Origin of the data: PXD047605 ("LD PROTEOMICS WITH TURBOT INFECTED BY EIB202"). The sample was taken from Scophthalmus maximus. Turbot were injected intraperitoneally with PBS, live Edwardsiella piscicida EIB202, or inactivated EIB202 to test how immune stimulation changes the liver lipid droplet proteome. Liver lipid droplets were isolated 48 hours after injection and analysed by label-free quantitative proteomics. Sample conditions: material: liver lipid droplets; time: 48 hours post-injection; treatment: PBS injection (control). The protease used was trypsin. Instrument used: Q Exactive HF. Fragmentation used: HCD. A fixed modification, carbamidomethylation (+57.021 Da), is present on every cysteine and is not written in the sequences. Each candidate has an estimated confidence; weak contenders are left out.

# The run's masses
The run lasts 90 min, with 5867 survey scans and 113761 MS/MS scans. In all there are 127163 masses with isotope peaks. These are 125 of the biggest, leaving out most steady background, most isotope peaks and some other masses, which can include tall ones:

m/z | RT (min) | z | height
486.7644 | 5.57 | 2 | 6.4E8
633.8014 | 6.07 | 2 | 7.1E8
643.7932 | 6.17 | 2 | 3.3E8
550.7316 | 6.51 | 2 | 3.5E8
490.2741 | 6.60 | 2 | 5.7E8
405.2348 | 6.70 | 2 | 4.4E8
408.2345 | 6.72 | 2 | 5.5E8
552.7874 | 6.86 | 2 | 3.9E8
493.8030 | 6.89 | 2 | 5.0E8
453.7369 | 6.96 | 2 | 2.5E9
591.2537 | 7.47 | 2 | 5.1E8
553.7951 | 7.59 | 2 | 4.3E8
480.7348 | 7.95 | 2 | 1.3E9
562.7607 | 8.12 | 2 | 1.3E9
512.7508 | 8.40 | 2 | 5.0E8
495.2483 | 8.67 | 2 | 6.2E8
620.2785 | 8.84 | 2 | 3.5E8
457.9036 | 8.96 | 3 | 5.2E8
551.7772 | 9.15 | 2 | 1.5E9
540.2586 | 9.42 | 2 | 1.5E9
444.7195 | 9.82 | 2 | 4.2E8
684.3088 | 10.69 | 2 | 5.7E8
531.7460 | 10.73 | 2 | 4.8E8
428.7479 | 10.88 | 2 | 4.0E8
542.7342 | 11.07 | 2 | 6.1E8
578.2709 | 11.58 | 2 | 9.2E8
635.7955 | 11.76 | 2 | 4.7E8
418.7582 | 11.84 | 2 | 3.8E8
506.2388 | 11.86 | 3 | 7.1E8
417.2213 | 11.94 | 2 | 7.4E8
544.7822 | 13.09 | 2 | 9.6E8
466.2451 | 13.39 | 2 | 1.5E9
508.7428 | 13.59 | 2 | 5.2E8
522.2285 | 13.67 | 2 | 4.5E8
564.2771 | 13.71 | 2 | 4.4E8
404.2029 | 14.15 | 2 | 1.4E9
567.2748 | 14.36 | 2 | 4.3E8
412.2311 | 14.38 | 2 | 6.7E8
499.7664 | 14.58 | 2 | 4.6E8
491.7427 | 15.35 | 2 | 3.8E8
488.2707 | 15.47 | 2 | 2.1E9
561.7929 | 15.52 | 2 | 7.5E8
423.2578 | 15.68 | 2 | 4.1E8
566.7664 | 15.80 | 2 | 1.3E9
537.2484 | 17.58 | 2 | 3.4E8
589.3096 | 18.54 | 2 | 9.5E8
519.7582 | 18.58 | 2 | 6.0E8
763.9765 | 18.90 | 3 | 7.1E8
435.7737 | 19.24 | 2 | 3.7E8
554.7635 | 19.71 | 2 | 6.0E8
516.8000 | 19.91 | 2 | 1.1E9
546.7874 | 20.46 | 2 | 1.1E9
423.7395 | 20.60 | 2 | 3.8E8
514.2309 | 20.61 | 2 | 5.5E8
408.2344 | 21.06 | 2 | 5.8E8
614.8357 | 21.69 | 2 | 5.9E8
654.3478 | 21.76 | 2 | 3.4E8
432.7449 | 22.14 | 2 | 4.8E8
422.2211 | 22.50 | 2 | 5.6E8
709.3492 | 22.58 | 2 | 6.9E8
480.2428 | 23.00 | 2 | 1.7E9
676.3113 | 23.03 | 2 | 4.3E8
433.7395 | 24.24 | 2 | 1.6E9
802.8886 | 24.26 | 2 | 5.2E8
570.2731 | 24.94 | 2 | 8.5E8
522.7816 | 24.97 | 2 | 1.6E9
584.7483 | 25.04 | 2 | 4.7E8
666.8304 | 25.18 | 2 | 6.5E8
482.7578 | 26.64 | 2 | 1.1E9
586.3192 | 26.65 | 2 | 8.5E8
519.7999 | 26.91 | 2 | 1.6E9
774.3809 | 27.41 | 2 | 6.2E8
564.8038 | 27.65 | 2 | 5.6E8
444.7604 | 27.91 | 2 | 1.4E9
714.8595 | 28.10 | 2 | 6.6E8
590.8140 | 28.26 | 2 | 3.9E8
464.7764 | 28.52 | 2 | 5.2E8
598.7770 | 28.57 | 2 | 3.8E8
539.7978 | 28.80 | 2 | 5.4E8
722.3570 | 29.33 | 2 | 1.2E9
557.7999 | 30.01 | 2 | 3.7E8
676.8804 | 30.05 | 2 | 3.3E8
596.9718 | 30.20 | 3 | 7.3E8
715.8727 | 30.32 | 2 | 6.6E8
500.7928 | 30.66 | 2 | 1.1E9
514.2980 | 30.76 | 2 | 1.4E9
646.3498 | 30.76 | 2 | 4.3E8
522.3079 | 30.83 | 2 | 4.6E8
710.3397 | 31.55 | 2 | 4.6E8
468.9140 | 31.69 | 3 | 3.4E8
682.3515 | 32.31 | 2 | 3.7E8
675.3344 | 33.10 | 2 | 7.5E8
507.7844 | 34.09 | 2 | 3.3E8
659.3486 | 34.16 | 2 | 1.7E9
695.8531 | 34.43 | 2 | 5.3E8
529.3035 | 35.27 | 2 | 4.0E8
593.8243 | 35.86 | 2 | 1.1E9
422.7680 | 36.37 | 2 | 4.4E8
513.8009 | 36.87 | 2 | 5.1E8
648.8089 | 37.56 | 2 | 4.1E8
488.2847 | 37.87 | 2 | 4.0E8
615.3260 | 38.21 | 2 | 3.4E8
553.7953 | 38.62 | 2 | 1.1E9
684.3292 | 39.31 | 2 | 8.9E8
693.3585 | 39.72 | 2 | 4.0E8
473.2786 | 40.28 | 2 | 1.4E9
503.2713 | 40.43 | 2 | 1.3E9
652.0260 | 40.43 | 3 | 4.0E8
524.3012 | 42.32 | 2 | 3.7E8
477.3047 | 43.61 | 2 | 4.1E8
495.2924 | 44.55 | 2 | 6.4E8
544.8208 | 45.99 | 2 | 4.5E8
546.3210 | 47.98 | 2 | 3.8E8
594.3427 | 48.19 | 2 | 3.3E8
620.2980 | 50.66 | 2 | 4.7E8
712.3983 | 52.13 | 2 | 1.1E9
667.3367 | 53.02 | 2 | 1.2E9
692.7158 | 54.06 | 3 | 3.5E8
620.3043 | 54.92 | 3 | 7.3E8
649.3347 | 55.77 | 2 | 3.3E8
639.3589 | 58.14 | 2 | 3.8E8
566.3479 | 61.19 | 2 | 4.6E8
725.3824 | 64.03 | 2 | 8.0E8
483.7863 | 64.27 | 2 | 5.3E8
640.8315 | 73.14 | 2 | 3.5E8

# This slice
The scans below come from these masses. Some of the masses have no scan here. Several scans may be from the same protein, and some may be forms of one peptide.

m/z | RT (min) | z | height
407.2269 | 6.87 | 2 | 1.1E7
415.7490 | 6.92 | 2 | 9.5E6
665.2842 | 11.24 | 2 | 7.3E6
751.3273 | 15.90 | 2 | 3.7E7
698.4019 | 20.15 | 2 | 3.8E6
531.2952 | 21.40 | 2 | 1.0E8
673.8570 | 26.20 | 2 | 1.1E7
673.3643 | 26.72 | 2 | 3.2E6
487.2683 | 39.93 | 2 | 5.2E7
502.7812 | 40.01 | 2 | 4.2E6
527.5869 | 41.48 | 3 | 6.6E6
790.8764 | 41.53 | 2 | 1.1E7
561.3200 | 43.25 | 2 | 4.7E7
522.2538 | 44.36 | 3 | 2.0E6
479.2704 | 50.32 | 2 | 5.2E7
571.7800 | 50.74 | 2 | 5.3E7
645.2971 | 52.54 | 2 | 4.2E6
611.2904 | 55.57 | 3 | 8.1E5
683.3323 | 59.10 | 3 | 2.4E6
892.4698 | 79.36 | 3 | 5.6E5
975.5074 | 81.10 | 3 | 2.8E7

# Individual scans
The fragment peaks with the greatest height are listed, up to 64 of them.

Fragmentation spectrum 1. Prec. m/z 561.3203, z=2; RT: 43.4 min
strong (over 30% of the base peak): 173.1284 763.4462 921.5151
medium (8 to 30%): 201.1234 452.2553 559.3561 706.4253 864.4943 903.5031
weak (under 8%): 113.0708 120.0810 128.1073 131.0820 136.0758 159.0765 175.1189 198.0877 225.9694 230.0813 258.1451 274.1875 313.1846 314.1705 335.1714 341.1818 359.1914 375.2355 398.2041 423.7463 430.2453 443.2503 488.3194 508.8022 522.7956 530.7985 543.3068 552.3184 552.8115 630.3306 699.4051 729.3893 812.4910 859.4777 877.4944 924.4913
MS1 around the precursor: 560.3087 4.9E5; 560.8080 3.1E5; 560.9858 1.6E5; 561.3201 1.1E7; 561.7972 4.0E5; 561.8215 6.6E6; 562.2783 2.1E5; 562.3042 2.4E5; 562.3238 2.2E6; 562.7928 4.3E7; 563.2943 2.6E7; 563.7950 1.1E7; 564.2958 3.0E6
Explained peaks:
- imm F, 120.0810
- internal-GT-CO, 131.0820
- internal-GT, 159.0765
- a2+, 173.1284
- y1+, 175.1189
- b2+, 201.1234
- b3+, 258.1451
- y2+, 274.1875
- b4-H2O+, 341.1818
- b4+, 359.1914
- y3+, 375.2355
- b5-H2O+, 398.2041
- y8-H2O++, 423.7463
- y9-H2O++, 452.2553
- y4+, 488.3194
- y10-H2O++, 508.8022
- precursor-H2O++, 552.3184
- precursor-NH3++, 552.8115
- y5+, 559.3561
- y6+, 706.4253
- b8-H2O+, 729.3893
- y7+, 763.4462
- y8+, 864.4943
- y9-H2O+, 903.5031
- y9+, 921.5151
Peptide call: SIGTGFALTVR
Match confidence: 99%
Also possible: none in contention
Protein: Solute carrier family 25 member 3 (SMAX5B_007701, A0A2U9B1N3)

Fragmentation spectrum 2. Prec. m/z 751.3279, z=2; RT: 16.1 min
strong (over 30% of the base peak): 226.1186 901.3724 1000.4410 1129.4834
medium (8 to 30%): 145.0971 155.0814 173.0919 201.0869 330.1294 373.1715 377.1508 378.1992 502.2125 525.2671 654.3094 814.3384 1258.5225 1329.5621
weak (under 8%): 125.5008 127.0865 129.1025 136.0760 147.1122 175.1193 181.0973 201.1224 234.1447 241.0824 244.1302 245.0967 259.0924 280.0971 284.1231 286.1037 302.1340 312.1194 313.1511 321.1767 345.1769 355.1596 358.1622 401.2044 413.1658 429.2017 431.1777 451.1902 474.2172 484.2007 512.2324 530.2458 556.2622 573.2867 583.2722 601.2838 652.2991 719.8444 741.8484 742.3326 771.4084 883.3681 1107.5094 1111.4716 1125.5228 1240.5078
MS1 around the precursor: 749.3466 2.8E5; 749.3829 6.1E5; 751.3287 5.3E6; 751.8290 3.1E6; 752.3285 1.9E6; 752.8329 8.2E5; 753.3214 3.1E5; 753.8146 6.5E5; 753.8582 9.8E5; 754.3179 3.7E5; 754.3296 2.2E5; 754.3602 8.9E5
Explained peaks:
- y1-H2O+, 129.1025
- a2+, 145.0971
- y1+, 147.1122
- b2-H2O+, 155.0814
- b2+, 173.0919
- internal-AE, 201.0869
- b3-H2O+, 226.1186
- y2+, 234.1447
- internal-EE-H2O, 241.0824
- b3+, 244.1302
- internal-EE, 259.0924
- internal-TAE-H2O, 284.1231
- internal-TAE, 302.1340
- internal-AEE-H2O, 312.1194
- y3+, 321.1767
- internal-AEE, 330.1294
- a4+, 345.1769
- b4-H2O+, 355.1596
- internal-EEV, 358.1622
- b4+, 373.1715
- y4+, 378.1992
- internal-TAEE, 431.1777
- y8++, 451.1902
- a5+, 474.2172
- b5-H2O+, 484.2007
- b5+, 502.2125
- y5+, 525.2671
- a6+, 573.2867
- b6-H2O+, 583.2722
- b6+, 601.2838
- y6+, 654.3094
- y7+, 814.3384
- y8-H2O+, 883.3681
- y8+, 901.3724
- y9+, 1000.4410
- y10-H2O+, 1111.4716
- y10+, 1129.4834
- y11-H2O+, 1240.5078
- y11+, 1258.5225
- y12+, 1329.5621
Peptide call: ATAEEVSCEFGSSK
Match confidence: 99%
Also possible: none in contention
Protein: Solute carrier family 25 member 3 (SMAX5B_007701, A0A2U9B1N3)

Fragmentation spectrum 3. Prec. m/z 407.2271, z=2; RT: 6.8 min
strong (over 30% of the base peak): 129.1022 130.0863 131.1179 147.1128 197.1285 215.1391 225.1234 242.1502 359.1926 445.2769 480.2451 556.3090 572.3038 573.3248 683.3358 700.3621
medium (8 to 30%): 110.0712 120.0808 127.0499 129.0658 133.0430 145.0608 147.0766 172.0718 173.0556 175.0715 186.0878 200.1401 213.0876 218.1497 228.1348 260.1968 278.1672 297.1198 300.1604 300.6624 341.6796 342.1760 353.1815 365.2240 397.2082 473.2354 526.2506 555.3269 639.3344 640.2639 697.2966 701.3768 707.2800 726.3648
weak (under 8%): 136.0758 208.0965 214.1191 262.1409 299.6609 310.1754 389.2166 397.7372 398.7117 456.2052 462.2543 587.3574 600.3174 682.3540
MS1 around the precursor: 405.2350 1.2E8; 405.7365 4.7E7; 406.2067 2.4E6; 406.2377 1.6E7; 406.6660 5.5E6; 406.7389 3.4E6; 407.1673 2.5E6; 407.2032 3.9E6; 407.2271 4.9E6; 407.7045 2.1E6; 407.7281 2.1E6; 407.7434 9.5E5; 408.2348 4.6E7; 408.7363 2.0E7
Explained peaks:
- y1-H2O+, 129.1022
- y1-NH3+, 130.0863
- y1+, 147.1128
- b2-NH3+, 225.1234
- b2+, 242.1502
- y2+, 262.1409
- y6-H2O++, 341.6796
- internal-QVN, 342.1760
- y3+, 359.1926
- precursor-NH3++, 398.7117
- y4-NH3+, 456.2052
- y4+, 473.2354
- y5+, 572.3038
- y6-H2O+, 682.3540
- y6-NH3+, 683.3358
- y6+, 700.3621
Peptide call: LQVNPDK
Match confidence: 99%
Also possible: none in contention
Protein: Solute carrier family 25 member 3 (SMAX5B_007701, A0A2U9B1N3)

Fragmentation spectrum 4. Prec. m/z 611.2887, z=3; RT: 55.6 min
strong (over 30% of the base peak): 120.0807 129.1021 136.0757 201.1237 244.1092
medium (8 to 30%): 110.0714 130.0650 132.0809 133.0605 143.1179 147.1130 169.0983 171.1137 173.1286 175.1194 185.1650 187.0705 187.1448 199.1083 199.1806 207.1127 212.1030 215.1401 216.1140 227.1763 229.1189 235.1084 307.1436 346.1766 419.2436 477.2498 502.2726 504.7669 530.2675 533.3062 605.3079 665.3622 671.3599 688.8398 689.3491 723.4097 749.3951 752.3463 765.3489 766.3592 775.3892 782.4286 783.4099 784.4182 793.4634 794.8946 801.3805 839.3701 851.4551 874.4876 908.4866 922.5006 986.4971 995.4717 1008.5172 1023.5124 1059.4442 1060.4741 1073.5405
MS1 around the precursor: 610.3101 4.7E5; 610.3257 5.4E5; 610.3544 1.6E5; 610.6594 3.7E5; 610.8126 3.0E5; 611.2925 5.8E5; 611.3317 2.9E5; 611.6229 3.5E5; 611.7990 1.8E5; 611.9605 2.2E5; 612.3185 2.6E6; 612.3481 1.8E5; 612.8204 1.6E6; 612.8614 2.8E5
Explained peaks:
- imm F, 120.0807
- y1-H2O+, 129.1021
- imm Y, 136.0757
- y1+, 147.1130
- a2+, 216.1140
- b2+, 244.1092
- y2+, 307.1436
- internal-PTF, 346.1766
- y4+, 477.2498
- y5+, 605.3079
- y6+, 752.3463
- y7+, 839.3701
Peptide call: GWAPTFIGYSM[Oxidation]QGLCK
Match confidence: 99%
Also possible: none in contention
Protein: Solute carrier family 25 member 3 (SMAX5B_007701, A0A2U9B1N3)

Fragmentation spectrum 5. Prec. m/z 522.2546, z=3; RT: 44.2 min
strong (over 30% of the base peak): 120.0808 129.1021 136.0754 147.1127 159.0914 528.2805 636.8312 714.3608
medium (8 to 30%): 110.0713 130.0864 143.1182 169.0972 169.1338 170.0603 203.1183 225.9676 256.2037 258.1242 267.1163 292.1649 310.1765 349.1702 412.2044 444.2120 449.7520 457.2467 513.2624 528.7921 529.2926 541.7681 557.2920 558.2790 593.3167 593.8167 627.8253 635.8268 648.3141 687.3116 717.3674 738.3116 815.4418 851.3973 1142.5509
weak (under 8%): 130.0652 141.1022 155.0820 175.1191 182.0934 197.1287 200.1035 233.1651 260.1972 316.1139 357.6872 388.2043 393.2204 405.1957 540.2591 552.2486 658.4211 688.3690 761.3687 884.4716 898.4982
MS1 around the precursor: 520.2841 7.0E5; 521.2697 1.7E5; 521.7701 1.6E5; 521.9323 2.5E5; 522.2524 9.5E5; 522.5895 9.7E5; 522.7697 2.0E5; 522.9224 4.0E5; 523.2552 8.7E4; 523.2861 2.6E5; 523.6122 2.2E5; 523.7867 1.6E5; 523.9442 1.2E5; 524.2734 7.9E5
Explained peaks:
- imm F, 120.0808
- y1-H2O+, 129.1021
- y1-NH3+, 130.0864
- imm Y, 136.0754
- y1+, 147.1127
- imm W, 159.0914
- internal-WA, 258.1242
- a2+, 267.1163
- y2-H2O+, 292.1649
- y2+, 310.1765
- internal-EEG, 316.1139
- y5-NH3++, 349.1702
- y5++, 357.6872
- b3-H2O+, 405.1957
- internal-KEEG, 444.2120
- y3+, 457.2467
- y4+, 528.2805
- b4+, 552.2486
- y10++, 635.8268
- y5+, 714.3608
- b6+, 738.3116
- b7+, 851.3973
- y7+, 884.4716
- y9+, 1142.5509
Peptide call: MYKEEGIWAFYK
Match confidence: 99%
Also possible: none in contention
Protein: Solute carrier family 25 member 3 (SMAX5B_007701, A0A2U9B1N3)

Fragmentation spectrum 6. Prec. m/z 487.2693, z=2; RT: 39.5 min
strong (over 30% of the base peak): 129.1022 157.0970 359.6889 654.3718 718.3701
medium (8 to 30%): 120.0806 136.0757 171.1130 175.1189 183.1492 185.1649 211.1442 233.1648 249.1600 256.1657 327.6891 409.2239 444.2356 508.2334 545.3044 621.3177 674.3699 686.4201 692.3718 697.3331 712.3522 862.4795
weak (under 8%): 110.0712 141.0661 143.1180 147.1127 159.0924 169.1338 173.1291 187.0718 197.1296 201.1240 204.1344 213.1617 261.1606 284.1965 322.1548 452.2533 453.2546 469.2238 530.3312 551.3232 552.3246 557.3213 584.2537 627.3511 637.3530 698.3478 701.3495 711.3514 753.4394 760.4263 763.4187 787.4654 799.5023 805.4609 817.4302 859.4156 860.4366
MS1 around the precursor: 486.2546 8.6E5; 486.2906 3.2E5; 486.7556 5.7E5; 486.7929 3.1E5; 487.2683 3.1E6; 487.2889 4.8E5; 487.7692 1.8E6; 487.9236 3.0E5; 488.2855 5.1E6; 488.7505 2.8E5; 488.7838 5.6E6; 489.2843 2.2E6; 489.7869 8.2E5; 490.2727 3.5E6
Explained peaks:
- a2+, 129.1022
- b2+, 157.0970
- imm W, 159.0924
- internal-VP-CO, 169.1338
- y1+, 175.1189
- internal-PL-CO, 183.1492
- internal-VP, 197.1296
- internal-PL, 211.1442
- b3+, 256.1657
- y2+, 322.1548
- y5-CH4SO++, 327.6891
- y5++, 359.6889
- y6++, 409.2239
- y3-CH4SO+, 444.2356
- y3+, 508.2334
- y4-CH4SO+, 557.3213
- y4+, 621.3177
- y5-CH4SO+, 654.3718
- y5-NH3+, 701.3495
- y5+, 718.3701
- y6-CH4SO+, 753.4394
Peptide call: GVVPLWM[Oxidation]R
Match confidence: 99%
Also possible: none in contention
Protein: Solute carrier family 25 member 3 (SMAX5B_007701, A0A2U9B1N3)

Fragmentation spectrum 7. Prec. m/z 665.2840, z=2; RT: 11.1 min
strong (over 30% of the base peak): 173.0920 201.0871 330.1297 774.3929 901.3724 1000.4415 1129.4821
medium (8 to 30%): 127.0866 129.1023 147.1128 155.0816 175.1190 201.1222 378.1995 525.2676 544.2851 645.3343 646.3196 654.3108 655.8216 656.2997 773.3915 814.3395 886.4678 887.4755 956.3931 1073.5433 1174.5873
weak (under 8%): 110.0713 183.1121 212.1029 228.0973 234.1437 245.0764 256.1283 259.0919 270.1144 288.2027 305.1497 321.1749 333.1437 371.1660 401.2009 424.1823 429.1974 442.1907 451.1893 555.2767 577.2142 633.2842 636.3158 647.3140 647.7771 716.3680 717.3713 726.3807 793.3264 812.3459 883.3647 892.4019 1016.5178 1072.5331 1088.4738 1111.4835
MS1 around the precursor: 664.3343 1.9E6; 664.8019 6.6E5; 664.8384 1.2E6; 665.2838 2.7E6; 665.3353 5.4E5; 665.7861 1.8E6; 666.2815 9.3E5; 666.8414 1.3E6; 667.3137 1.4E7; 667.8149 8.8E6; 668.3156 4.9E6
Compared with scan 2, this peptide measures about 172.09 Da lighter. Recurring here: that scan's y4+, y5+, y6+, y7+, y8+, y8++, y9+ and y10+. Moved by the same mass: that scan's b4+ to 201.0871 (b2+ here), b5+ to 330.1297 (b3+ here), b6+ to 429.1974 (b4+ here).
Explained peaks:
- y1-H2O+, 129.1023
- y1+, 147.1128
- a2+, 173.0920
- b2+, 201.0871
- y2+, 234.1437
- internal-EE, 259.0919
- y3+, 321.1749
- b3+, 330.1297
- y4+, 378.1995
- a4+, 401.2009
- b4+, 429.1974
- y8++, 451.1893
- y5+, 525.2676
- y6+, 654.3108
- y7+, 814.3395
- y8-H2O+, 883.3647
- y8+, 901.3724
- y9+, 1000.4415
- y10+, 1129.4821
Peptide call: AEEVSCEFGSSK
Match confidence: 99%
Also possible: none in contention
Protein: Solute carrier family 25 member 3 (SMAX5B_007701, A0A2U9B1N3)

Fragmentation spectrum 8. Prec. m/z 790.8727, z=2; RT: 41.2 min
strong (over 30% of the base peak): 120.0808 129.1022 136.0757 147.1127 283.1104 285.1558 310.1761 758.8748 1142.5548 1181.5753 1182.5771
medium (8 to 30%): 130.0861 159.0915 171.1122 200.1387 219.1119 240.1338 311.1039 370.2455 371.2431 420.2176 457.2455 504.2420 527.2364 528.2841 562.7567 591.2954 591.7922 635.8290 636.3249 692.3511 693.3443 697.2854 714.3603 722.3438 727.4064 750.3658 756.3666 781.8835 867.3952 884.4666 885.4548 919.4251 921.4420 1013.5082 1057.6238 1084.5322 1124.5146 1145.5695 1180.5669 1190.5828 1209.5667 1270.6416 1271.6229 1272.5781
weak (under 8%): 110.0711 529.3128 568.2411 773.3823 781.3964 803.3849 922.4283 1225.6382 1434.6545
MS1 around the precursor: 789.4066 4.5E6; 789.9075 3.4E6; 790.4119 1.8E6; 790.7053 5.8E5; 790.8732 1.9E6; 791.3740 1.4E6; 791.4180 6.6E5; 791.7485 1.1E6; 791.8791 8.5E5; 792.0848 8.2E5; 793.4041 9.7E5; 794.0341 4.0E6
Relative to scan 5, this peptide measures about 15.99 Da heavier. The peaks in common include scan 5's y1+, y2+, y3+, y4+, y5+, y7+, y9+ and y10++. Moved by the same mass: scan 5's b4+ to 568.2411, b7+ to 867.3952.
Explained peaks:
- imm F, 120.0808
- y1-H2O+, 129.1022
- y1-NH3+, 130.0861
- imm Y, 136.0757
- y1+, 147.1127
- imm W, 159.0915
- internal-GI, 171.1122
- internal-AF, 219.1119
- a2+, 283.1104
- y2+, 310.1761
- b2+, 311.1039
- y3+, 457.2455
- b4-CH4SO+, 504.2420
- b8++, 527.2364
- y4+, 528.2841
- b9++, 562.7567
- b4+, 568.2411
- y10++, 635.8290
- y10++ 13C, 636.3249
- b5+, 697.2854
- y5+, 714.3603
- precursor-CH4SO++, 758.8748
- precursor-H2O++, 781.8835
- b7+, 867.3952
- y7+, 884.4666
- y8+, 1013.5082
- b9+, 1124.5146
- y9+, 1142.5548
- y10+, 1270.6416
- b11+, 1434.6545
Peptide call: M[Oxidation]YKEEGIWAFYK
Match confidence: 99%
Also possible: none in contention
Protein: Solute carrier family 25 member 3 (SMAX5B_007701, A0A2U9B1N3)

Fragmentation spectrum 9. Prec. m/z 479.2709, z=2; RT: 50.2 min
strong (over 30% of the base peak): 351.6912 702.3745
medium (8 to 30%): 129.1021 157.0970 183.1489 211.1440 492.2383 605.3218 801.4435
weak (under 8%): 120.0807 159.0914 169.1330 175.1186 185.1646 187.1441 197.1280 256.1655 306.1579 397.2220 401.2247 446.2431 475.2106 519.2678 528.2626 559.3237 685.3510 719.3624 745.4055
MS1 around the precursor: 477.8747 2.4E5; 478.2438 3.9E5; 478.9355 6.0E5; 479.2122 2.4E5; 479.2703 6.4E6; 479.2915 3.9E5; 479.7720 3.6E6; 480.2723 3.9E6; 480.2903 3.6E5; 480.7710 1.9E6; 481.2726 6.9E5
Against scan 6, the neutral mass is about 16.00 Da lighter. Shared peaks include that scan's b2+, b3+ and y1+. Moved by the same mass, divided by the ion's charge: scan 6's y2+ to 306.1579, y3+ to 492.2383, y4+ to 605.3218, y5+ to 702.3745, y5++ to 351.6912.
Explained peaks:
- a2+, 129.1021
- b2+, 157.0970
- imm W, 159.0914
- internal-VP-CO, 169.1330
- y1+, 175.1186
- internal-PL-CO, 183.1489
- internal-VP, 197.1280
- internal-PL, 211.1440
- b3+, 256.1655
- y2+, 306.1579
- y5++, 351.6912
- internal-PLW, 397.2220
- y6++, 401.2247
- y3-NH3+, 475.2106
- y3+, 492.2383
- internal-PLWM, 528.2626
- y4+, 605.3218
- y5-NH3+, 685.3510
- y5+, 702.3745
- y6+, 801.4435
Peptide call: GVVPLWMR
Match confidence: 99%
Also possible: none in contention
Protein: Solute carrier family 25 member 3 (SMAX5B_007701, A0A2U9B1N3)

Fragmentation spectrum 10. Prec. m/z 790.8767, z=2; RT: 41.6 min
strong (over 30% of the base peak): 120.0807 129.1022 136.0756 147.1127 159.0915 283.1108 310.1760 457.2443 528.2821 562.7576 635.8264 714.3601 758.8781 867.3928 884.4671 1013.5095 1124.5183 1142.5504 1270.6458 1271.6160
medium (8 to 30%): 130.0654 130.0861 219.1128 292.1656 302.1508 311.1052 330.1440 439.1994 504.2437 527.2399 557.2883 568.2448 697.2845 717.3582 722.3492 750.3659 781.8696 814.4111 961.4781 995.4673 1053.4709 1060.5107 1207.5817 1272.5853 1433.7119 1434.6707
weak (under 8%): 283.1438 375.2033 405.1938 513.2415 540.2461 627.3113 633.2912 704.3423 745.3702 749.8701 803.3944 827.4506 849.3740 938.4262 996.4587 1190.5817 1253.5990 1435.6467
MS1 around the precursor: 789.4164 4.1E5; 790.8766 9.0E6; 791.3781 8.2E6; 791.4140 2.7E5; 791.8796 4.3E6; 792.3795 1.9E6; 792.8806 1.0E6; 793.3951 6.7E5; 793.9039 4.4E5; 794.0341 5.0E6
The same precursor as scan 8 and at about the same time. The peaks in common include that scan's y3+, y4+, y5+, y7+, y8+, y9+, y10+ and y10++.
Explained peaks:
- imm F, 120.0807
- y1-H2O+, 129.1022
- y1-NH3+, 130.0861
- imm Y, 136.0756
- y1+, 147.1127
- imm W, 159.0915
- internal-AF, 219.1128
- a2+, 283.1108
- y2-H2O+, 292.1656
- y2+, 310.1760
- b2+, 311.1052
- b3-CH4SO+, 375.2033
- internal-WAF, 405.1938
- b3+, 439.1994
- y3+, 457.2443
- b4-CH4SO+, 504.2437
- b8++, 527.2399
- y4+, 528.2821
- a4+, 540.2461
- b9++, 562.7576
- b4+, 568.2448
- y10-NH3++, 627.3113
- b5-CH4SO+, 633.2912
- y10++, 635.8264
- b5+, 697.2845
- y5+, 714.3601
- y11++, 717.3582
- precursor-CH4SO++, 758.8781
- precursor-H2O++, 781.8696
- b7-CH4SO+, 803.3944
- y6+, 827.4506
- b7-H2O+, 849.3740
- b7+, 867.3928
- y7+, 884.4671
- y8+, 1013.5095
- b8+, 1053.4709
- b9-CH4SO+, 1060.5107
- y9+, 1142.5504
- b10-CH4SO+, 1207.5817
- y10+, 1270.6458
- y11+, 1433.7119
Peptide call: M[Oxidation]YKEEGIWAFYK
Match confidence: 99%
Also possible: none in contention
Protein: Solute carrier family 25 member 3 (SMAX5B_007701, A0A2U9B1N3)

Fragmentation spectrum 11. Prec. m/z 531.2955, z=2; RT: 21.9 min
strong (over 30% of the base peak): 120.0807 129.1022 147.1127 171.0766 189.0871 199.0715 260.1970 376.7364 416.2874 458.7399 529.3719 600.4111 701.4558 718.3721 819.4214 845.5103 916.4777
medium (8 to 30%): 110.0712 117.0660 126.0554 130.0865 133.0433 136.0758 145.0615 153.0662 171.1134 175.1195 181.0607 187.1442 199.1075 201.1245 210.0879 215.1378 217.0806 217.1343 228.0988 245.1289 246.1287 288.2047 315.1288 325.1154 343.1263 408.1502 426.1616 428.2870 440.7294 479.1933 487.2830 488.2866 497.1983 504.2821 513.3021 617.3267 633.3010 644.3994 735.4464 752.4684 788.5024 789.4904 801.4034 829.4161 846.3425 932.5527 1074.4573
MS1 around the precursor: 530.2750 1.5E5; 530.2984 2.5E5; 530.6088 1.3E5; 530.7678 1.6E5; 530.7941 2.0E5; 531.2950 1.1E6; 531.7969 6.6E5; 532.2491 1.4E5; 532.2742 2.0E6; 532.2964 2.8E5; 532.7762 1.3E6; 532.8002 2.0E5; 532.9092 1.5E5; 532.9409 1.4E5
Explained peaks:
- y1-H2O+, 129.1022
- y1-NH3+, 130.0865
- y1+, 147.1127
- a2+, 189.0871
- b2-H2O+, 199.0715
- b2+, 217.0806
- y2+, 260.1970
- b4-H2O+, 343.1263
- y4+, 416.2874
- y5+, 529.3719
- y6+, 600.4111
- y7+, 701.4558
- y9+, 845.5103
- y10+, 932.5527
Peptide call: ESGSTAIGVLK
Match confidence: 99%
Also possible: none in contention
Protein: Solute carrier family 25 member 3 (SMAX5B_007701, A0A2U9B1N3)
Likely also present: FPTTEEALR [z=2] - y1+ 175.1195, b2+ 245.1289, y2+ 288.2047, y4+ 488.2866, y5+ 617.3267, y6+ 718.3721, y7+ 819.4214, y8+ 916.4777

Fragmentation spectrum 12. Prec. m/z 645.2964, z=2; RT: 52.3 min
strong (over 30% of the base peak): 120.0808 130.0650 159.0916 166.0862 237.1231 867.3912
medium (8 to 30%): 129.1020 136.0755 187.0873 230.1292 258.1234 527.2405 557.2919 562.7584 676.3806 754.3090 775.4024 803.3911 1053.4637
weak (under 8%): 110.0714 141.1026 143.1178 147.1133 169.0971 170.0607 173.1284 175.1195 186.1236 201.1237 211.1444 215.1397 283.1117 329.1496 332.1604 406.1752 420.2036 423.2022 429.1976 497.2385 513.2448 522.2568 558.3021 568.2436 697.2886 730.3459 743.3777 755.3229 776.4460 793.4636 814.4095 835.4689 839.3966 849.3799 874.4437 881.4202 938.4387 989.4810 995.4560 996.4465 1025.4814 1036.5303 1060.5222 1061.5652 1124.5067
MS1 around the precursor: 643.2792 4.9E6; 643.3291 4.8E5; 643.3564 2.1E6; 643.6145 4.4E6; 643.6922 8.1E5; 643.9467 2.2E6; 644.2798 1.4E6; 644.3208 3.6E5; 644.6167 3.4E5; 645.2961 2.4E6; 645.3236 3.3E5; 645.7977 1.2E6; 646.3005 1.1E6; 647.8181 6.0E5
Relative to scan 8, this peptide measures about 291.15 Da lighter. Shared peaks include that scan's b4+, b5+, b7+, b8++, b9+ and b9++. Shifted by that mass: that scan's y5+ to 423.2022 (y3+ here).
Explained peaks:
- imm F, 120.0808
- imm Y, 136.0755
- imm W, 159.0916
- y1+, 166.0862
- internal-WA-CO, 230.1292
- y2+, 237.1231
- internal-WA, 258.1234
- a2+, 283.1117
- y3+, 423.2022
- internal-EEGI, 429.1976
- b8++, 527.2405
- b9++, 562.7584
- b4+, 568.2436
- b5+, 697.2886
- b6+, 754.3090
- b7-CH4SO+, 803.3911
- a7+, 839.3966
- b7-H2O+, 849.3799
- b7+, 867.3912
- a8+, 1025.4814
- b8+, 1053.4637
- b9+, 1124.5067
Peptide call: M[Oxidation]YKEEGIWAF
Match confidence: 99%
Also possible: none in contention
Protein: Solute carrier family 25 member 3 (SMAX5B_007701, A0A2U9B1N3)

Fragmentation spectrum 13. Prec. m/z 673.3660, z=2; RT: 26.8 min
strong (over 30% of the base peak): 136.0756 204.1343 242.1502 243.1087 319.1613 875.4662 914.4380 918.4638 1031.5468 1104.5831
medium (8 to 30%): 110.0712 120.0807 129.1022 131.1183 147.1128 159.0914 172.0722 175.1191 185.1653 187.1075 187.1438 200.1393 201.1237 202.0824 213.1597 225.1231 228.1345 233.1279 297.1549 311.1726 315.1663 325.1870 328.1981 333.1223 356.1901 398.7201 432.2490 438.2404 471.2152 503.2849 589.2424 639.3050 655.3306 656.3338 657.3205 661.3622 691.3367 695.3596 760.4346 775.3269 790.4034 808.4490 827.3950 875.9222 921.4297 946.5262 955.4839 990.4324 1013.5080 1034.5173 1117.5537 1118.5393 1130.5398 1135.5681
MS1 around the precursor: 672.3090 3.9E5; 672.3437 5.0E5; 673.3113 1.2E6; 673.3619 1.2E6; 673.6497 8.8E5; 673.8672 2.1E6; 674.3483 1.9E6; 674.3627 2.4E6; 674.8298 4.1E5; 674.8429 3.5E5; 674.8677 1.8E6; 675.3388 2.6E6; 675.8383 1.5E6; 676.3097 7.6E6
Explained peaks:
- imm F, 120.0807
- y1+, 175.1191
- b2-NH3+, 225.1231
- b2+, 242.1502
- b3-H2O+, 325.1870
- y8++, 438.2404
- y8+, 875.4662
- y10+, 1104.5831
Peptide call: IQTQPGFANTLR
Match confidence: 90%
Also possible: none in contention
Protein: Solute carrier family 25 member 3 (SMAX5B_007701, A0A2U9B1N3)

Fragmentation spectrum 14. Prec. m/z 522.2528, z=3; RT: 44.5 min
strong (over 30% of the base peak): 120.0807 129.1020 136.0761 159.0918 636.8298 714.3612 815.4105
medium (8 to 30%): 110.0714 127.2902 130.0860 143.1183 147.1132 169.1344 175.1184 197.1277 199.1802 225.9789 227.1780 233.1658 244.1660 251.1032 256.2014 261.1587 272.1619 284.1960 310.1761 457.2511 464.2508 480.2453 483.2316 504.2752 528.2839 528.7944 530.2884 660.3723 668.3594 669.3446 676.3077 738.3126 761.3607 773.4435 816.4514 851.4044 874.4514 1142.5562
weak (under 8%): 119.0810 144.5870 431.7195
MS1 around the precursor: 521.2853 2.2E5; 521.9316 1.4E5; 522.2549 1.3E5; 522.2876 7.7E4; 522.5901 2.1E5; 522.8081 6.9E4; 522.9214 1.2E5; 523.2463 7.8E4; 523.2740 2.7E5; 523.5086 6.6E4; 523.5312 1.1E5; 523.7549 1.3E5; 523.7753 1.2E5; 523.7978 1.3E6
Same precursor as scan 5 and at about the same time. The peaks in common include that scan's b6+, b7+, y1+, y2+, y3+, y4+, y5+ and y9+.
Explained peaks:
- imm F, 120.0807
- y1-H2O+, 129.1020
- y1-NH3+, 130.0860
- imm Y, 136.0761
- y1+, 147.1132
- imm W, 159.0918
- y2+, 310.1761
- y3+, 457.2511
- y4+, 528.2839
- y5+, 714.3612
- b6+, 738.3126
- b7+, 851.4044
- y9+, 1142.5562
Peptide call: MYKEEGIWAFYK
Match confidence: 99%
Also possible: none in contention
Protein: Solute carrier family 25 member 3 (SMAX5B_007701, A0A2U9B1N3)

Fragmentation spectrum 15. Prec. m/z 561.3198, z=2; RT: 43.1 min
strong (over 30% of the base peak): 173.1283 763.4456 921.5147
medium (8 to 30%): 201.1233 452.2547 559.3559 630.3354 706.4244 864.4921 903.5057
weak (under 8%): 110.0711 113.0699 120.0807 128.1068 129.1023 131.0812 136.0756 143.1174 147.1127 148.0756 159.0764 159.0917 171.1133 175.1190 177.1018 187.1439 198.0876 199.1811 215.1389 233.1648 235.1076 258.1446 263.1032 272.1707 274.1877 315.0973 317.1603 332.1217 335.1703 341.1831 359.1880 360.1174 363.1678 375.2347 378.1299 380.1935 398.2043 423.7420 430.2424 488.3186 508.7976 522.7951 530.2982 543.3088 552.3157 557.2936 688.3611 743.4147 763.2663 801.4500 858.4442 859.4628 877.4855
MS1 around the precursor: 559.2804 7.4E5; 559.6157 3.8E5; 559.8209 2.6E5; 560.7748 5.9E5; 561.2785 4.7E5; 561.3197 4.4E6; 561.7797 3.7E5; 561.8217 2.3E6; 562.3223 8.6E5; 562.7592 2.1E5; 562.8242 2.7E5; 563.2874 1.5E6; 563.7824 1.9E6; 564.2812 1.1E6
The same precursor as scan 1 and at about the same time. Shared peaks include scan 1's y2+, y3+, y4+, y5+, y6+, y7+, y8+ and y9+.
Explained peaks:
- imm F, 120.0807
- internal-GT-CO, 131.0812
- internal-IG-CO, 143.1174
- internal-GT, 159.0764
- internal-IG, 171.1133
- a2+, 173.1283
- y1+, 175.1190
- internal-LT-CO, 187.1439
- b2+, 201.1233
- internal-LT, 215.1389
- b3+, 258.1446
- y2+, 274.1877
- b4-H2O+, 341.1831
- b4+, 359.1880
- internal-GTGF, 363.1678
- y3+, 375.2347
- b5-H2O+, 398.2043
- y8-H2O++, 423.7420
- y9-H2O++, 452.2547
- y4+, 488.3186
- y10-H2O++, 508.7976
- precursor-H2O++, 552.3157
- y5+, 559.3559
- y6+, 706.4244
- y7+, 763.4456
- y8+, 864.4921
- y9-H2O+, 903.5057
- y9+, 921.5147
Peptide call: SIGTGFALTVR
Match confidence: 99%
Also possible: none in contention
Protein: Solute carrier family 25 member 3 (SMAX5B_007701, A0A2U9B1N3)

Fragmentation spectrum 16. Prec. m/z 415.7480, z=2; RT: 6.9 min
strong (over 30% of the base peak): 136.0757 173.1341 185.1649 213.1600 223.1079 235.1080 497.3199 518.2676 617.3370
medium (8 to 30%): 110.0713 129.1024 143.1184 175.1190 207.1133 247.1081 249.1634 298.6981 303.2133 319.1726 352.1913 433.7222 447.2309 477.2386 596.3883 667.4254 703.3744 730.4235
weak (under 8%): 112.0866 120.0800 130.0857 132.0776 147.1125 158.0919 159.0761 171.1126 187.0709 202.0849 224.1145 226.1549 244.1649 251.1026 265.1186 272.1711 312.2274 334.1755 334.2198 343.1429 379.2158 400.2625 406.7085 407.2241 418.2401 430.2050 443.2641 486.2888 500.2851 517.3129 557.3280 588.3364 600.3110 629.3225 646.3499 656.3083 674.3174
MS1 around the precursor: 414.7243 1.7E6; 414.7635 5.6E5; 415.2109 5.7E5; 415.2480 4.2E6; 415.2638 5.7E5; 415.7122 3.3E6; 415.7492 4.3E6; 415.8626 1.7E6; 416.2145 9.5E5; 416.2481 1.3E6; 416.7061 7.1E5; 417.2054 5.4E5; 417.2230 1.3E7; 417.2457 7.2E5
Explained peaks:
- imm R-NH3, 112.0866
- imm Y, 136.0757
- y1-NH3+, 158.0919
- y1+, 175.1190
- a2+, 207.1133
- b2+, 235.1080
- y4++, 249.1634
- y2+, 272.1711
- y5++, 298.6981
- b3+, 334.1755
- y6++, 334.2198
- y3+, 400.2625
- y4+, 497.3199
- y5+, 596.3883
- y6+, 667.4254
Peptide call: YAVPKPR
Match confidence: 99%
Also possible: none in contention
Protein: Solute carrier family 25 member 3 (SMAX5B_007701, A0A2U9B1N3)

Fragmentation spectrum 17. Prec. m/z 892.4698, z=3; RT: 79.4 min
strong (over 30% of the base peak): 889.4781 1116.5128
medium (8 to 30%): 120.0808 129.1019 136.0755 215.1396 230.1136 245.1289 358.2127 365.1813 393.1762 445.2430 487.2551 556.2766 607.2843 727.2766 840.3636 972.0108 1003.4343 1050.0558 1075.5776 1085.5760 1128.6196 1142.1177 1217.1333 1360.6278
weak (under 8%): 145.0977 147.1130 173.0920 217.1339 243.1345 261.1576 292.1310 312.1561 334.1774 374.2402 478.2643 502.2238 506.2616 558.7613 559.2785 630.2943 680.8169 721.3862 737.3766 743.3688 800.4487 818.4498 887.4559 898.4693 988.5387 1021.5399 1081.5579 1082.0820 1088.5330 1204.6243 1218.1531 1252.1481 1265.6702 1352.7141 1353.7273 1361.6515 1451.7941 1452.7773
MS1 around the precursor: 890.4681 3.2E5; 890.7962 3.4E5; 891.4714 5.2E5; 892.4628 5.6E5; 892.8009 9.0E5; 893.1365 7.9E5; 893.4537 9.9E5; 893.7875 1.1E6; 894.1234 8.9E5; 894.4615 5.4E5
Explained peaks:
- imm F, 120.0808
- y1-H2O+, 129.1019
- imm Y, 136.0755
- a2+, 145.0977
- y1+, 147.1130
- b2+, 173.0920
- b3+, 230.1136
- y2+, 261.1576
- internal-AGY, 292.1310
- internal-GYI, 334.1774
- a4+, 365.1813
- y3+, 374.2402
- b4+, 393.1762
- a5+, 478.2643
- b5+, 506.2616
- b6-H2O+, 559.2785
- y16++, 818.4498
- y17-H2O++, 889.4781
- y17++, 898.4693
- y18++, 972.0108
- y19++, 1021.5399
- y20++, 1050.0558
- y21++, 1085.5760
- y11+, 1128.6196
- y22++, 1142.1177
- y24++, 1252.1481
- y12+, 1265.6702
- y13+, 1352.7141
- y13+ 13C, 1353.7273
- y14+, 1451.7941
Peptide call: TAGYIAGVFCAIVSHPADSVVSVLNK
Match confidence: 99%
Also possible: none in contention
Protein: Solute carrier family 25 member 3 (SMAX5B_007701, A0A2U9B1N3)

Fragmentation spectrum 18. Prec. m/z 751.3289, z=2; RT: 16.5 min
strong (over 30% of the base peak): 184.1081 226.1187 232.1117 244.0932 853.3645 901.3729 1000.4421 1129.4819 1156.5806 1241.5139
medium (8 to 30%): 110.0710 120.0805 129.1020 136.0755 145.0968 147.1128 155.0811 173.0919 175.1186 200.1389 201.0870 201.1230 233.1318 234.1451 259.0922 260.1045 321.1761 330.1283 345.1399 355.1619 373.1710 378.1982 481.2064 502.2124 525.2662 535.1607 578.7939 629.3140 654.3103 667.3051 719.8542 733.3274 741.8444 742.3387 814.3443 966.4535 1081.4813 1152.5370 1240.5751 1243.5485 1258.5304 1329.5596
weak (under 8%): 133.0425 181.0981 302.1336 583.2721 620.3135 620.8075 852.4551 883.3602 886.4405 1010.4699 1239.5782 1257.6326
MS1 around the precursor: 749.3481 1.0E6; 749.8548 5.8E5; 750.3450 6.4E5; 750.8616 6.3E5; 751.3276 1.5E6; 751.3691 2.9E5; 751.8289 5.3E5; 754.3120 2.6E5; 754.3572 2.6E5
The same precursor as scan 2 and at about the same time. Recurring here: scan 2's y5+, y6+, y7+, y8+, y9+, y10+, y11+ and y12+.
Explained peaks:
- imm F, 120.0805
- y1-H2O+, 129.1020
- imm C(cam), 133.0425
- a2+, 145.0968
- y1+, 147.1128
- b2-H2O+, 155.0811
- b2+, 173.0919
- internal-AE, 201.0870
- b3-H2O+, 226.1187
- y2+, 234.1451
- internal-EE, 259.0922
- internal-TAE, 302.1336
- y3+, 321.1761
- internal-AEE, 330.1283
- b4-H2O+, 355.1619
- b4+, 373.1710
- y4+, 378.1982
- b5+, 502.2124
- y5+, 525.2662
- b6-H2O+, 583.2721
- y6+, 654.3103
- y7+, 814.3443
- y8-H2O+, 883.3602
- y8+, 901.3729
- y9+, 1000.4421
- y10+, 1129.4819
- y11+, 1258.5304
- y12+, 1329.5596
Peptide call: ATAEEVSCEFGSSK
Match confidence: 99%
Also possible: none in contention
Protein: Solute carrier family 25 member 3 (SMAX5B_007701, A0A2U9B1N3)

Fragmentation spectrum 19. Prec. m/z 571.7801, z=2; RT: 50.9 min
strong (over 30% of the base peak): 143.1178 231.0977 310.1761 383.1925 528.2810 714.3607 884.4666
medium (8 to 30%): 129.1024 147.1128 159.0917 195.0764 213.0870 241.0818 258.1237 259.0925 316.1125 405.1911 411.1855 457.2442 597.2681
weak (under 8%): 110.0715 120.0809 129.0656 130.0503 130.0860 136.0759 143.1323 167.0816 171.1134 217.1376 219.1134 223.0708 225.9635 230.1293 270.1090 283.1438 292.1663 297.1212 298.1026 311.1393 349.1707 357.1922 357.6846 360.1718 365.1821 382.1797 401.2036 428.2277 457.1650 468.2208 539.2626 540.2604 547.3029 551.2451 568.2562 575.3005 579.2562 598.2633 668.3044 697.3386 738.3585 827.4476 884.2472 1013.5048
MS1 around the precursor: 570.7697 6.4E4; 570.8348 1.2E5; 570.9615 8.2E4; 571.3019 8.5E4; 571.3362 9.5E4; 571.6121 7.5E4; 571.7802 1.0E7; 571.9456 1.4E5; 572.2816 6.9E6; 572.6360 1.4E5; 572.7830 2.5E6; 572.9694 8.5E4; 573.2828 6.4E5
Relative to scan 14, the neutral mass is about 422.19 Da lighter. Recurring here: that scan's y1+, y2+, y3+, y4+ and y5+. Shifted by that mass: scan 14's b6+ to 316.1125 (b3+ here).
Explained peaks:
- imm F, 120.0809
- y1-H2O+, 129.1024
- y1-NH3+, 130.0860
- imm Y, 136.0759
- internal-GI-CO, 143.1178
- y1+, 147.1128
- imm W, 159.0917
- internal-GI, 171.1134
- internal-AF, 219.1134
- internal-WA-CO, 230.1293
- a2+, 231.0977
- b2-H2O+, 241.0818
- internal-WA, 258.1237
- b2+, 259.0925
- internal-FY-CO, 283.1438
- y2-H2O+, 292.1663
- b3-H2O+, 298.1026
- y2+, 310.1761
- internal-FY, 311.1393
- b3+, 316.1125
- y5-NH3++, 349.1707
- internal-GIW, 357.1922
- y5++, 357.6846
- internal-WAF, 405.1911
- b4-H2O+, 411.1855
- internal-GIWA, 428.2277
- y3+, 457.2442
- y4+, 528.2810
- internal-WAFY, 568.2562
- b5-H2O+, 597.2681
- b6-H2O+, 668.3044
- y5-NH3+, 697.3386
- y5+, 714.3607
- y6+, 827.4476
- y7+, 884.4666
- y8+, 1013.5048
Peptide call: EEGIWAFYK
Match confidence: 99%
Also possible: none in contention
Protein: Solute carrier family 25 member 3 (SMAX5B_007701, A0A2U9B1N3)

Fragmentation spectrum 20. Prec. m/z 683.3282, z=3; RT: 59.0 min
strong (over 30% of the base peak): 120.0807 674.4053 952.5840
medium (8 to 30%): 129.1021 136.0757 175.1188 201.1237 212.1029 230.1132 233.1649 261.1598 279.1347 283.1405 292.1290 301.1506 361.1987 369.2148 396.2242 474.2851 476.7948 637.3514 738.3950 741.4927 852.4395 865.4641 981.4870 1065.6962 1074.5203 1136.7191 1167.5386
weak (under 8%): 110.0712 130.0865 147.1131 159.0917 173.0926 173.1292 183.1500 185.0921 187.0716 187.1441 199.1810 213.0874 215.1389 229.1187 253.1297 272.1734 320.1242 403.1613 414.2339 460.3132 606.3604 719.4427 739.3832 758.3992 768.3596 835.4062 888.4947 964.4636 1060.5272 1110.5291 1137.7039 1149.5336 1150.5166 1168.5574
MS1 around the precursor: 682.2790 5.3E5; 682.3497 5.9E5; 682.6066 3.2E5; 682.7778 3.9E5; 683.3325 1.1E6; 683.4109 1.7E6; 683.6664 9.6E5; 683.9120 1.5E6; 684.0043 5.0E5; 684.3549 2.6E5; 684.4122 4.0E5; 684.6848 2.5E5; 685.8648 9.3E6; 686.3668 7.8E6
Explained peaks:
- imm F, 120.0807
- imm Y, 136.0757
- imm W, 159.0917
- y1+, 175.1188
- a2+, 233.1649
- b2+, 261.1598
- y2+, 361.1987
- a3+, 396.2242
- y3+, 474.2851
- y4+, 637.3514
- y5+, 738.3950
- b6+, 768.3596
- y6-NH3+, 835.4062
- y6+, 852.4395
- y7-NH3+, 964.4636
- y7+, 981.4870
- y8+, 1110.5291
- y9-H2O+, 1149.5336
- y9-NH3+, 1150.5166
- y9+, 1167.5386
Peptide call: IFYSEQLGEENTYLWR
Match confidence: 99%
Also possible: none in contention
Protein: Solute carrier family 25 member 3 (SMAX5B_007701, A0A2U9B1N3)
Likely also present: QTALPNPALILSK [z=2] - y1+ 147.1131, b2+ 230.1132, b3+ 301.1506, b4+ 414.2339, y4+ 460.3132, y7+ 741.4927, y9+ 952.5840

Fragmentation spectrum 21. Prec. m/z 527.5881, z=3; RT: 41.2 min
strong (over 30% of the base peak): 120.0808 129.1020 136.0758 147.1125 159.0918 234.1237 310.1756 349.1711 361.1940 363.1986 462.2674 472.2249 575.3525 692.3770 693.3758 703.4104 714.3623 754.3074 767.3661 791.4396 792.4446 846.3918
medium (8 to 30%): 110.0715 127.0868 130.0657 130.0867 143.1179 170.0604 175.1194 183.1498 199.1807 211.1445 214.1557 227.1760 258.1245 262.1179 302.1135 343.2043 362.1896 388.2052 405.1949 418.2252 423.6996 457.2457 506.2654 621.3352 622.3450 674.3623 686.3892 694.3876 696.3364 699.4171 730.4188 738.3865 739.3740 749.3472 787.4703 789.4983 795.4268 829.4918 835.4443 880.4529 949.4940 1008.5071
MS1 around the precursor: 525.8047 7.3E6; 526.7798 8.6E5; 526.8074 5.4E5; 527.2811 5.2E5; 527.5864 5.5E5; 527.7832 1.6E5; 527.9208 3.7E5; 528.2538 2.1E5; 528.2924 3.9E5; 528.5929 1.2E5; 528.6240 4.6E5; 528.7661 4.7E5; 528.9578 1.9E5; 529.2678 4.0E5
Same neutral mass as scan 10, at another charge and at about the same time. Recurring here: that scan's y1+, y2+, y3+ and y5+.
Explained peaks:
- imm F, 120.0808
- y1-H2O+, 129.1020
- y1-NH3+, 130.0867
- imm Y, 136.0758
- y1+, 147.1125
- imm W, 159.0918
- y2+, 310.1756
- y5-NH3++, 349.1711
- internal-WAF, 405.1949
- y3+, 457.2457
- y5+, 714.3623
- b6+, 754.3074
Peptide call: M[Oxidation]YKEEGIWAFYK
Match confidence: 90%
Also possible: none in contention
Protein: Solute carrier family 25 member 3 (SMAX5B_007701, A0A2U9B1N3)

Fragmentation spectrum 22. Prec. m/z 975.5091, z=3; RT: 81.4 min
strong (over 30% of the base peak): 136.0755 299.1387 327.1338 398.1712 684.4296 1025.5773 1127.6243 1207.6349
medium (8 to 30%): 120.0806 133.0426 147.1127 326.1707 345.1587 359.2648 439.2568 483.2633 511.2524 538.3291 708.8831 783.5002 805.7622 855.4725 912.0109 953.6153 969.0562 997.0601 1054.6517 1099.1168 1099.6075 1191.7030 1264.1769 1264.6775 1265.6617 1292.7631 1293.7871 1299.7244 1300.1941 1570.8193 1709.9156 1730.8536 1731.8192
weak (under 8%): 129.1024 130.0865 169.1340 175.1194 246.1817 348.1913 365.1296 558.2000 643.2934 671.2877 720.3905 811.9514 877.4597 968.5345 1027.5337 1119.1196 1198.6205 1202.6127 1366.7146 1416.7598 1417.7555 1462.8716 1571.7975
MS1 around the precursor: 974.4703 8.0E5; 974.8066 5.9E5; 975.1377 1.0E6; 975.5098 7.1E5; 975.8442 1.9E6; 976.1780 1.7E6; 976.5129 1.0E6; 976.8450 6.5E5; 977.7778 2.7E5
Explained peaks:
- imm F, 120.0806
- y1-H2O+, 129.1024
- y1-NH3+, 130.0865
- imm C(cam), 133.0426
- imm Y, 136.0755
- y1+, 147.1127
- y2+, 246.1817
- a2+, 299.1387
- internal-PLD, 326.1707
- b2+, 327.1338
- internal-ALC, 345.1587
- internal-YAL, 348.1913
- y3+, 359.2648
- internal-CGF, 365.1296
- b3+, 398.1712
- internal-PLDL, 439.2568
- a4+, 483.2633
- b4+, 511.2524
- a5+, 643.2934
- b5+, 671.2877
- y6+, 684.4296
- y7+, 783.5002
- y15++, 811.9514
- y16++, 855.4725
- y17++, 912.0109
- y9+, 953.6153
- y19++, 997.0601
- y20++, 1025.5773
- y10+, 1054.6517
- y21++, 1099.1168
- y22-NH3++, 1119.1196
- y22++, 1127.6243
- y11+, 1191.7030
- y23-H2O++, 1198.6205
- y23++, 1207.6349
- y24++, 1264.1769
- y24++ 13C, 1264.6775
- y12+, 1292.7631
- y14+, 1462.8716
- y16+, 1709.9156
Peptide call: YYALCGFGGILSCGITHTAVVPLDLVK
Match confidence: 99%
Also possible: none in contention
Protein: Solute carrier family 25 member 3 (SMAX5B_007701, A0A2U9B1N3)

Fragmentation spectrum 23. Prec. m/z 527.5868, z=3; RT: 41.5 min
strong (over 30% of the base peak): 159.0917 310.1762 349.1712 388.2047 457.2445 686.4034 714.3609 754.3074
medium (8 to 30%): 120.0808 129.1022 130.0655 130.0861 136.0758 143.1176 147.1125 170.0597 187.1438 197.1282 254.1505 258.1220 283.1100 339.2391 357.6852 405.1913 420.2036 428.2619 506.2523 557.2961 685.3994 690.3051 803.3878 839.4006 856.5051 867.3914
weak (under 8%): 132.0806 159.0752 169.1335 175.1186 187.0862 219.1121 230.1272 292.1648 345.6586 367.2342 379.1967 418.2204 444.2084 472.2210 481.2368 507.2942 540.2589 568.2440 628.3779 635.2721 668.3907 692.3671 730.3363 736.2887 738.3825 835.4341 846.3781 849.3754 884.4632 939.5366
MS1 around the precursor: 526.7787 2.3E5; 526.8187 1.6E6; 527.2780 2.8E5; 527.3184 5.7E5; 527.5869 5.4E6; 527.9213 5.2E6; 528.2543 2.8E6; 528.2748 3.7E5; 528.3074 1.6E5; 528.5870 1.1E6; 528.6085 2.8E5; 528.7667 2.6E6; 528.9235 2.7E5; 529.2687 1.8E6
The same neutral mass as scan 10, in a different charge state and at about the same time. Recurring here: that scan's b4+, b7+, y1+, y2+, y3+, y5+ and y7+.
Explained peaks:
- imm F, 120.0808
- y1-H2O+, 129.1022
- y1-NH3+, 130.0861
- imm Y, 136.0758
- y1+, 147.1125
- imm W, 159.0917
- internal-AF, 219.1121
- internal-WA-CO, 230.1272
- internal-WA, 258.1220
- a2+, 283.1100
- y2-H2O+, 292.1648
- y2+, 310.1762
- y5-NH3++, 349.1712
- y5++, 357.6852
- internal-WAF, 405.1913
- internal-KEEG, 444.2084
- y3+, 457.2445
- precursor-CH4SO+++, 506.2523
- b4+, 568.2440
- b6-CH4SO+, 690.3051
- y5+, 714.3609
- b6+, 754.3074
- b7-CH4SO+, 803.3878
- a7+, 839.4006
- b7-H2O+, 849.3754
- b7+, 867.3914
- y7+, 884.4632
Peptide call: M[Oxidation]YKEEGIWAFYK
Match confidence: 99%
Also possible: none in contention
Protein: Solute carrier family 25 member 3 (SMAX5B_007701, A0A2U9B1N3)

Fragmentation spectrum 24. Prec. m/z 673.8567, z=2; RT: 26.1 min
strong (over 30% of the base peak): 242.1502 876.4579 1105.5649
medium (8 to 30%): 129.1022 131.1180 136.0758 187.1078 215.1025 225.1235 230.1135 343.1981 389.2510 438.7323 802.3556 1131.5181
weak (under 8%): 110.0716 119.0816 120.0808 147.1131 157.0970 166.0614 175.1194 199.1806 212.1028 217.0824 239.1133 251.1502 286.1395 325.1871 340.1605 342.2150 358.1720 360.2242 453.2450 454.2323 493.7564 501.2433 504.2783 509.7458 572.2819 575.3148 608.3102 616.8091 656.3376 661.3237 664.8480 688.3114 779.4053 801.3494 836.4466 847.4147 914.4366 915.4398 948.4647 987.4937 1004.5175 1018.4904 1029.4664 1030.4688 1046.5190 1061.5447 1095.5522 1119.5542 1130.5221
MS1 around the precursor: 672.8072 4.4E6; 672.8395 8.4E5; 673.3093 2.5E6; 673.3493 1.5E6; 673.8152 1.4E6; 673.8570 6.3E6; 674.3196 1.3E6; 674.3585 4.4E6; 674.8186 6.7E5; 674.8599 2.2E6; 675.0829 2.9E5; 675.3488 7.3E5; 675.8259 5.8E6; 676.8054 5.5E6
Against scan 13, the neutral mass is about 0.98 Da heavier. Shared peaks include that scan's b2+ and y1+. Shifted by that mass, divided by the ion's charge: that scan's y8+ to 876.4579, y8++ to 438.7323, y10+ to 1105.5649.
Explained peaks:
- imm F, 120.0808
- y1+, 175.1194
- internal-QT-H2O, 212.1028
- internal-N[Deamidated]T, 217.0824
- b2-NH3+, 225.1235
- internal-QT, 230.1135
- b2+, 242.1502
- b3-H2O+, 325.1871
- internal-QTQ-H2O, 340.1605
- b3+, 343.1981
- internal-QTQ, 358.1720
- y3+, 389.2510
- y8++, 438.7323
- b4-H2O+, 453.2450
- b4-NH3+, 454.2323
- y9-H2O++, 493.7564
- y4+, 504.2783
- y5+, 575.3148
- b6-NH3+, 608.3102
- precursor-H2O++, 664.8480
- y7+, 779.4053
- y8+, 876.4579
- y9-NH3+, 987.4937
- y9+, 1004.5175
- y10+, 1105.5649
Peptide call: IQTQPGFAN[Deamidated]TLR
Match confidence: 99%
Also possible: none in contention
Protein: Solute carrier family 25 member 3 (SMAX5B_007701, A0A2U9B1N3)

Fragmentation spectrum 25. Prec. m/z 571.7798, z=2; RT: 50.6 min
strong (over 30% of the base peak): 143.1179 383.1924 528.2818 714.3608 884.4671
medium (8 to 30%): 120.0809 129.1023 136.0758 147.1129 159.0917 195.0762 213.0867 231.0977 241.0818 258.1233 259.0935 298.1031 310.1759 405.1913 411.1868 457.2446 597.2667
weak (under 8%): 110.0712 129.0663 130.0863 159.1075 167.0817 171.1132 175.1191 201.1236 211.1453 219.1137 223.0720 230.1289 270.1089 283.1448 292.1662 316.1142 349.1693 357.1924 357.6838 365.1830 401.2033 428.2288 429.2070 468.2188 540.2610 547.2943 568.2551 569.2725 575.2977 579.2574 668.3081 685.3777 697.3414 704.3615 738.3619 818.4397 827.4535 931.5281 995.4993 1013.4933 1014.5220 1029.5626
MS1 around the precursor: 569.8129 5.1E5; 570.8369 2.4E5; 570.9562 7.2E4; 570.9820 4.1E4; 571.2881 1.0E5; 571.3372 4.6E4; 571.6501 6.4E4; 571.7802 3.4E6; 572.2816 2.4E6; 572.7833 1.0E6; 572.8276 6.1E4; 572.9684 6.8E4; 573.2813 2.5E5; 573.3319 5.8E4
Same precursor as scan 19 and at about the same time. Recurring here: scan 19's b3+, y1+, y2+, y3+, y4+, y5+, y5++ and y7+.
Explained peaks:
- imm F, 120.0809
- y1-H2O+, 129.1023
- y1-NH3+, 130.0863
- imm Y, 136.0758
- internal-GI-CO, 143.1179
- y1+, 147.1129
- imm W, 159.0917
- internal-GI, 171.1132
- internal-AF, 219.1137
- internal-WA-CO, 230.1289
- a2+, 231.0977
- b2-H2O+, 241.0818
- internal-WA, 258.1233
- b2+, 259.0935
- y2-H2O+, 292.1662
- b3-H2O+, 298.1031
- y2+, 310.1759
- b3+, 316.1142
- y5-NH3++, 349.1693
- internal-GIW, 357.1924
- y5++, 357.6838
- internal-WAF, 405.1913
- b4-H2O+, 411.1868
- internal-GIWA, 428.2288
- y3+, 457.2446
- y4+, 528.2818
- internal-WAFY, 568.2551
- b5-H2O+, 597.2667
- b6-H2O+, 668.3081
- y5-NH3+, 697.3414
- y5+, 714.3608
- y7+, 884.4671
- y8-H2O+, 995.4993
Peptide call: EEGIWAFYK
Match confidence: 99%
Also possible: none in contention
Protein: Solute carrier family 25 member 3 (SMAX5B_007701, A0A2U9B1N3)

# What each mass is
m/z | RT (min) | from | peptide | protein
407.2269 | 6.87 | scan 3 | LQVNPDK | Solute carrier family 25 member 3 (A0A2U9B1N3)
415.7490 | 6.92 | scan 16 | YAVPKPR | Solute carrier family 25 member 3 (A0A2U9B1N3)
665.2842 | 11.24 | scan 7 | AEEVSCEFGSSK | Solute carrier family 25 member 3 (A0A2U9B1N3)
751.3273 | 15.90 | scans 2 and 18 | ATAEEVSCEFGSSK | Solute carrier family 25 member 3 (A0A2U9B1N3)
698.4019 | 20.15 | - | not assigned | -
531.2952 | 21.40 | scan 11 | ESGSTAIGVLK | Solute carrier family 25 member 3 (A0A2U9B1N3)
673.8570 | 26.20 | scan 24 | IQTQPGFAN[Deamidated]TLR | Solute carrier family 25 member 3 (A0A2U9B1N3)
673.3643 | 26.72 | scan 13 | IQTQPGFANTLR | Solute carrier family 25 member 3 (A0A2U9B1N3)
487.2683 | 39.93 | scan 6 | GVVPLWM[Oxidation]R | Solute carrier family 25 member 3 (A0A2U9B1N3)
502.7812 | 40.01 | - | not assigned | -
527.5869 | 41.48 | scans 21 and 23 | M[Oxidation]YKEEGIWAFYK | Solute carrier family 25 member 3 (A0A2U9B1N3)
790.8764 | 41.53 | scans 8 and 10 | M[Oxidation]YKEEGIWAFYK | Solute carrier family 25 member 3 (A0A2U9B1N3)
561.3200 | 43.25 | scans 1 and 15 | SIGTGFALTVR | Solute carrier family 25 member 3 (A0A2U9B1N3)
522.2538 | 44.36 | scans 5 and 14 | MYKEEGIWAFYK | Solute carrier family 25 member 3 (A0A2U9B1N3)
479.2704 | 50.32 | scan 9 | GVVPLWMR | Solute carrier family 25 member 3 (A0A2U9B1N3)
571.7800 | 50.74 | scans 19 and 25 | EEGIWAFYK | Solute carrier family 25 member 3 (A0A2U9B1N3)
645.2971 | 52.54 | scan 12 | M[Oxidation]YKEEGIWAF | Solute carrier family 25 member 3 (A0A2U9B1N3)
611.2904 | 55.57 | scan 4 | GWAPTFIGYSM[Oxidation]QGLCK | Solute carrier family 25 member 3 (A0A2U9B1N3)
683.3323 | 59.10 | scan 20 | IFYSEQLGEENTYLWR | Solute carrier family 25 member 3 (A0A2U9B1N3)
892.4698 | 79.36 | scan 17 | TAGYIAGVFCAIVSHPADSVVSVLNK | Solute carrier family 25 member 3 (A0A2U9B1N3)
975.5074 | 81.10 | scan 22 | YYALCGFGGILSCGITHTAVVPLDLVK | Solute carrier family 25 member 3 (A0A2U9B1N3)

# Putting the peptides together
- Scans 1, 2, 3, 4, 5, 6, 7, 8, 9, 10, 11, 12, 13, 14, 15, 16, 17, 18, 19, 20, 21, 22, 23, 24 and 25: 15 peptides of Solute carrier family 25 member 3 (SMAX5B_007701, A0A2U9B1N3). These scans cover residues 44-84, 87-93, 96-106, 116-131, 140-155, 184-195, 201-220, 242-248 and 262-298 of its 356 residues.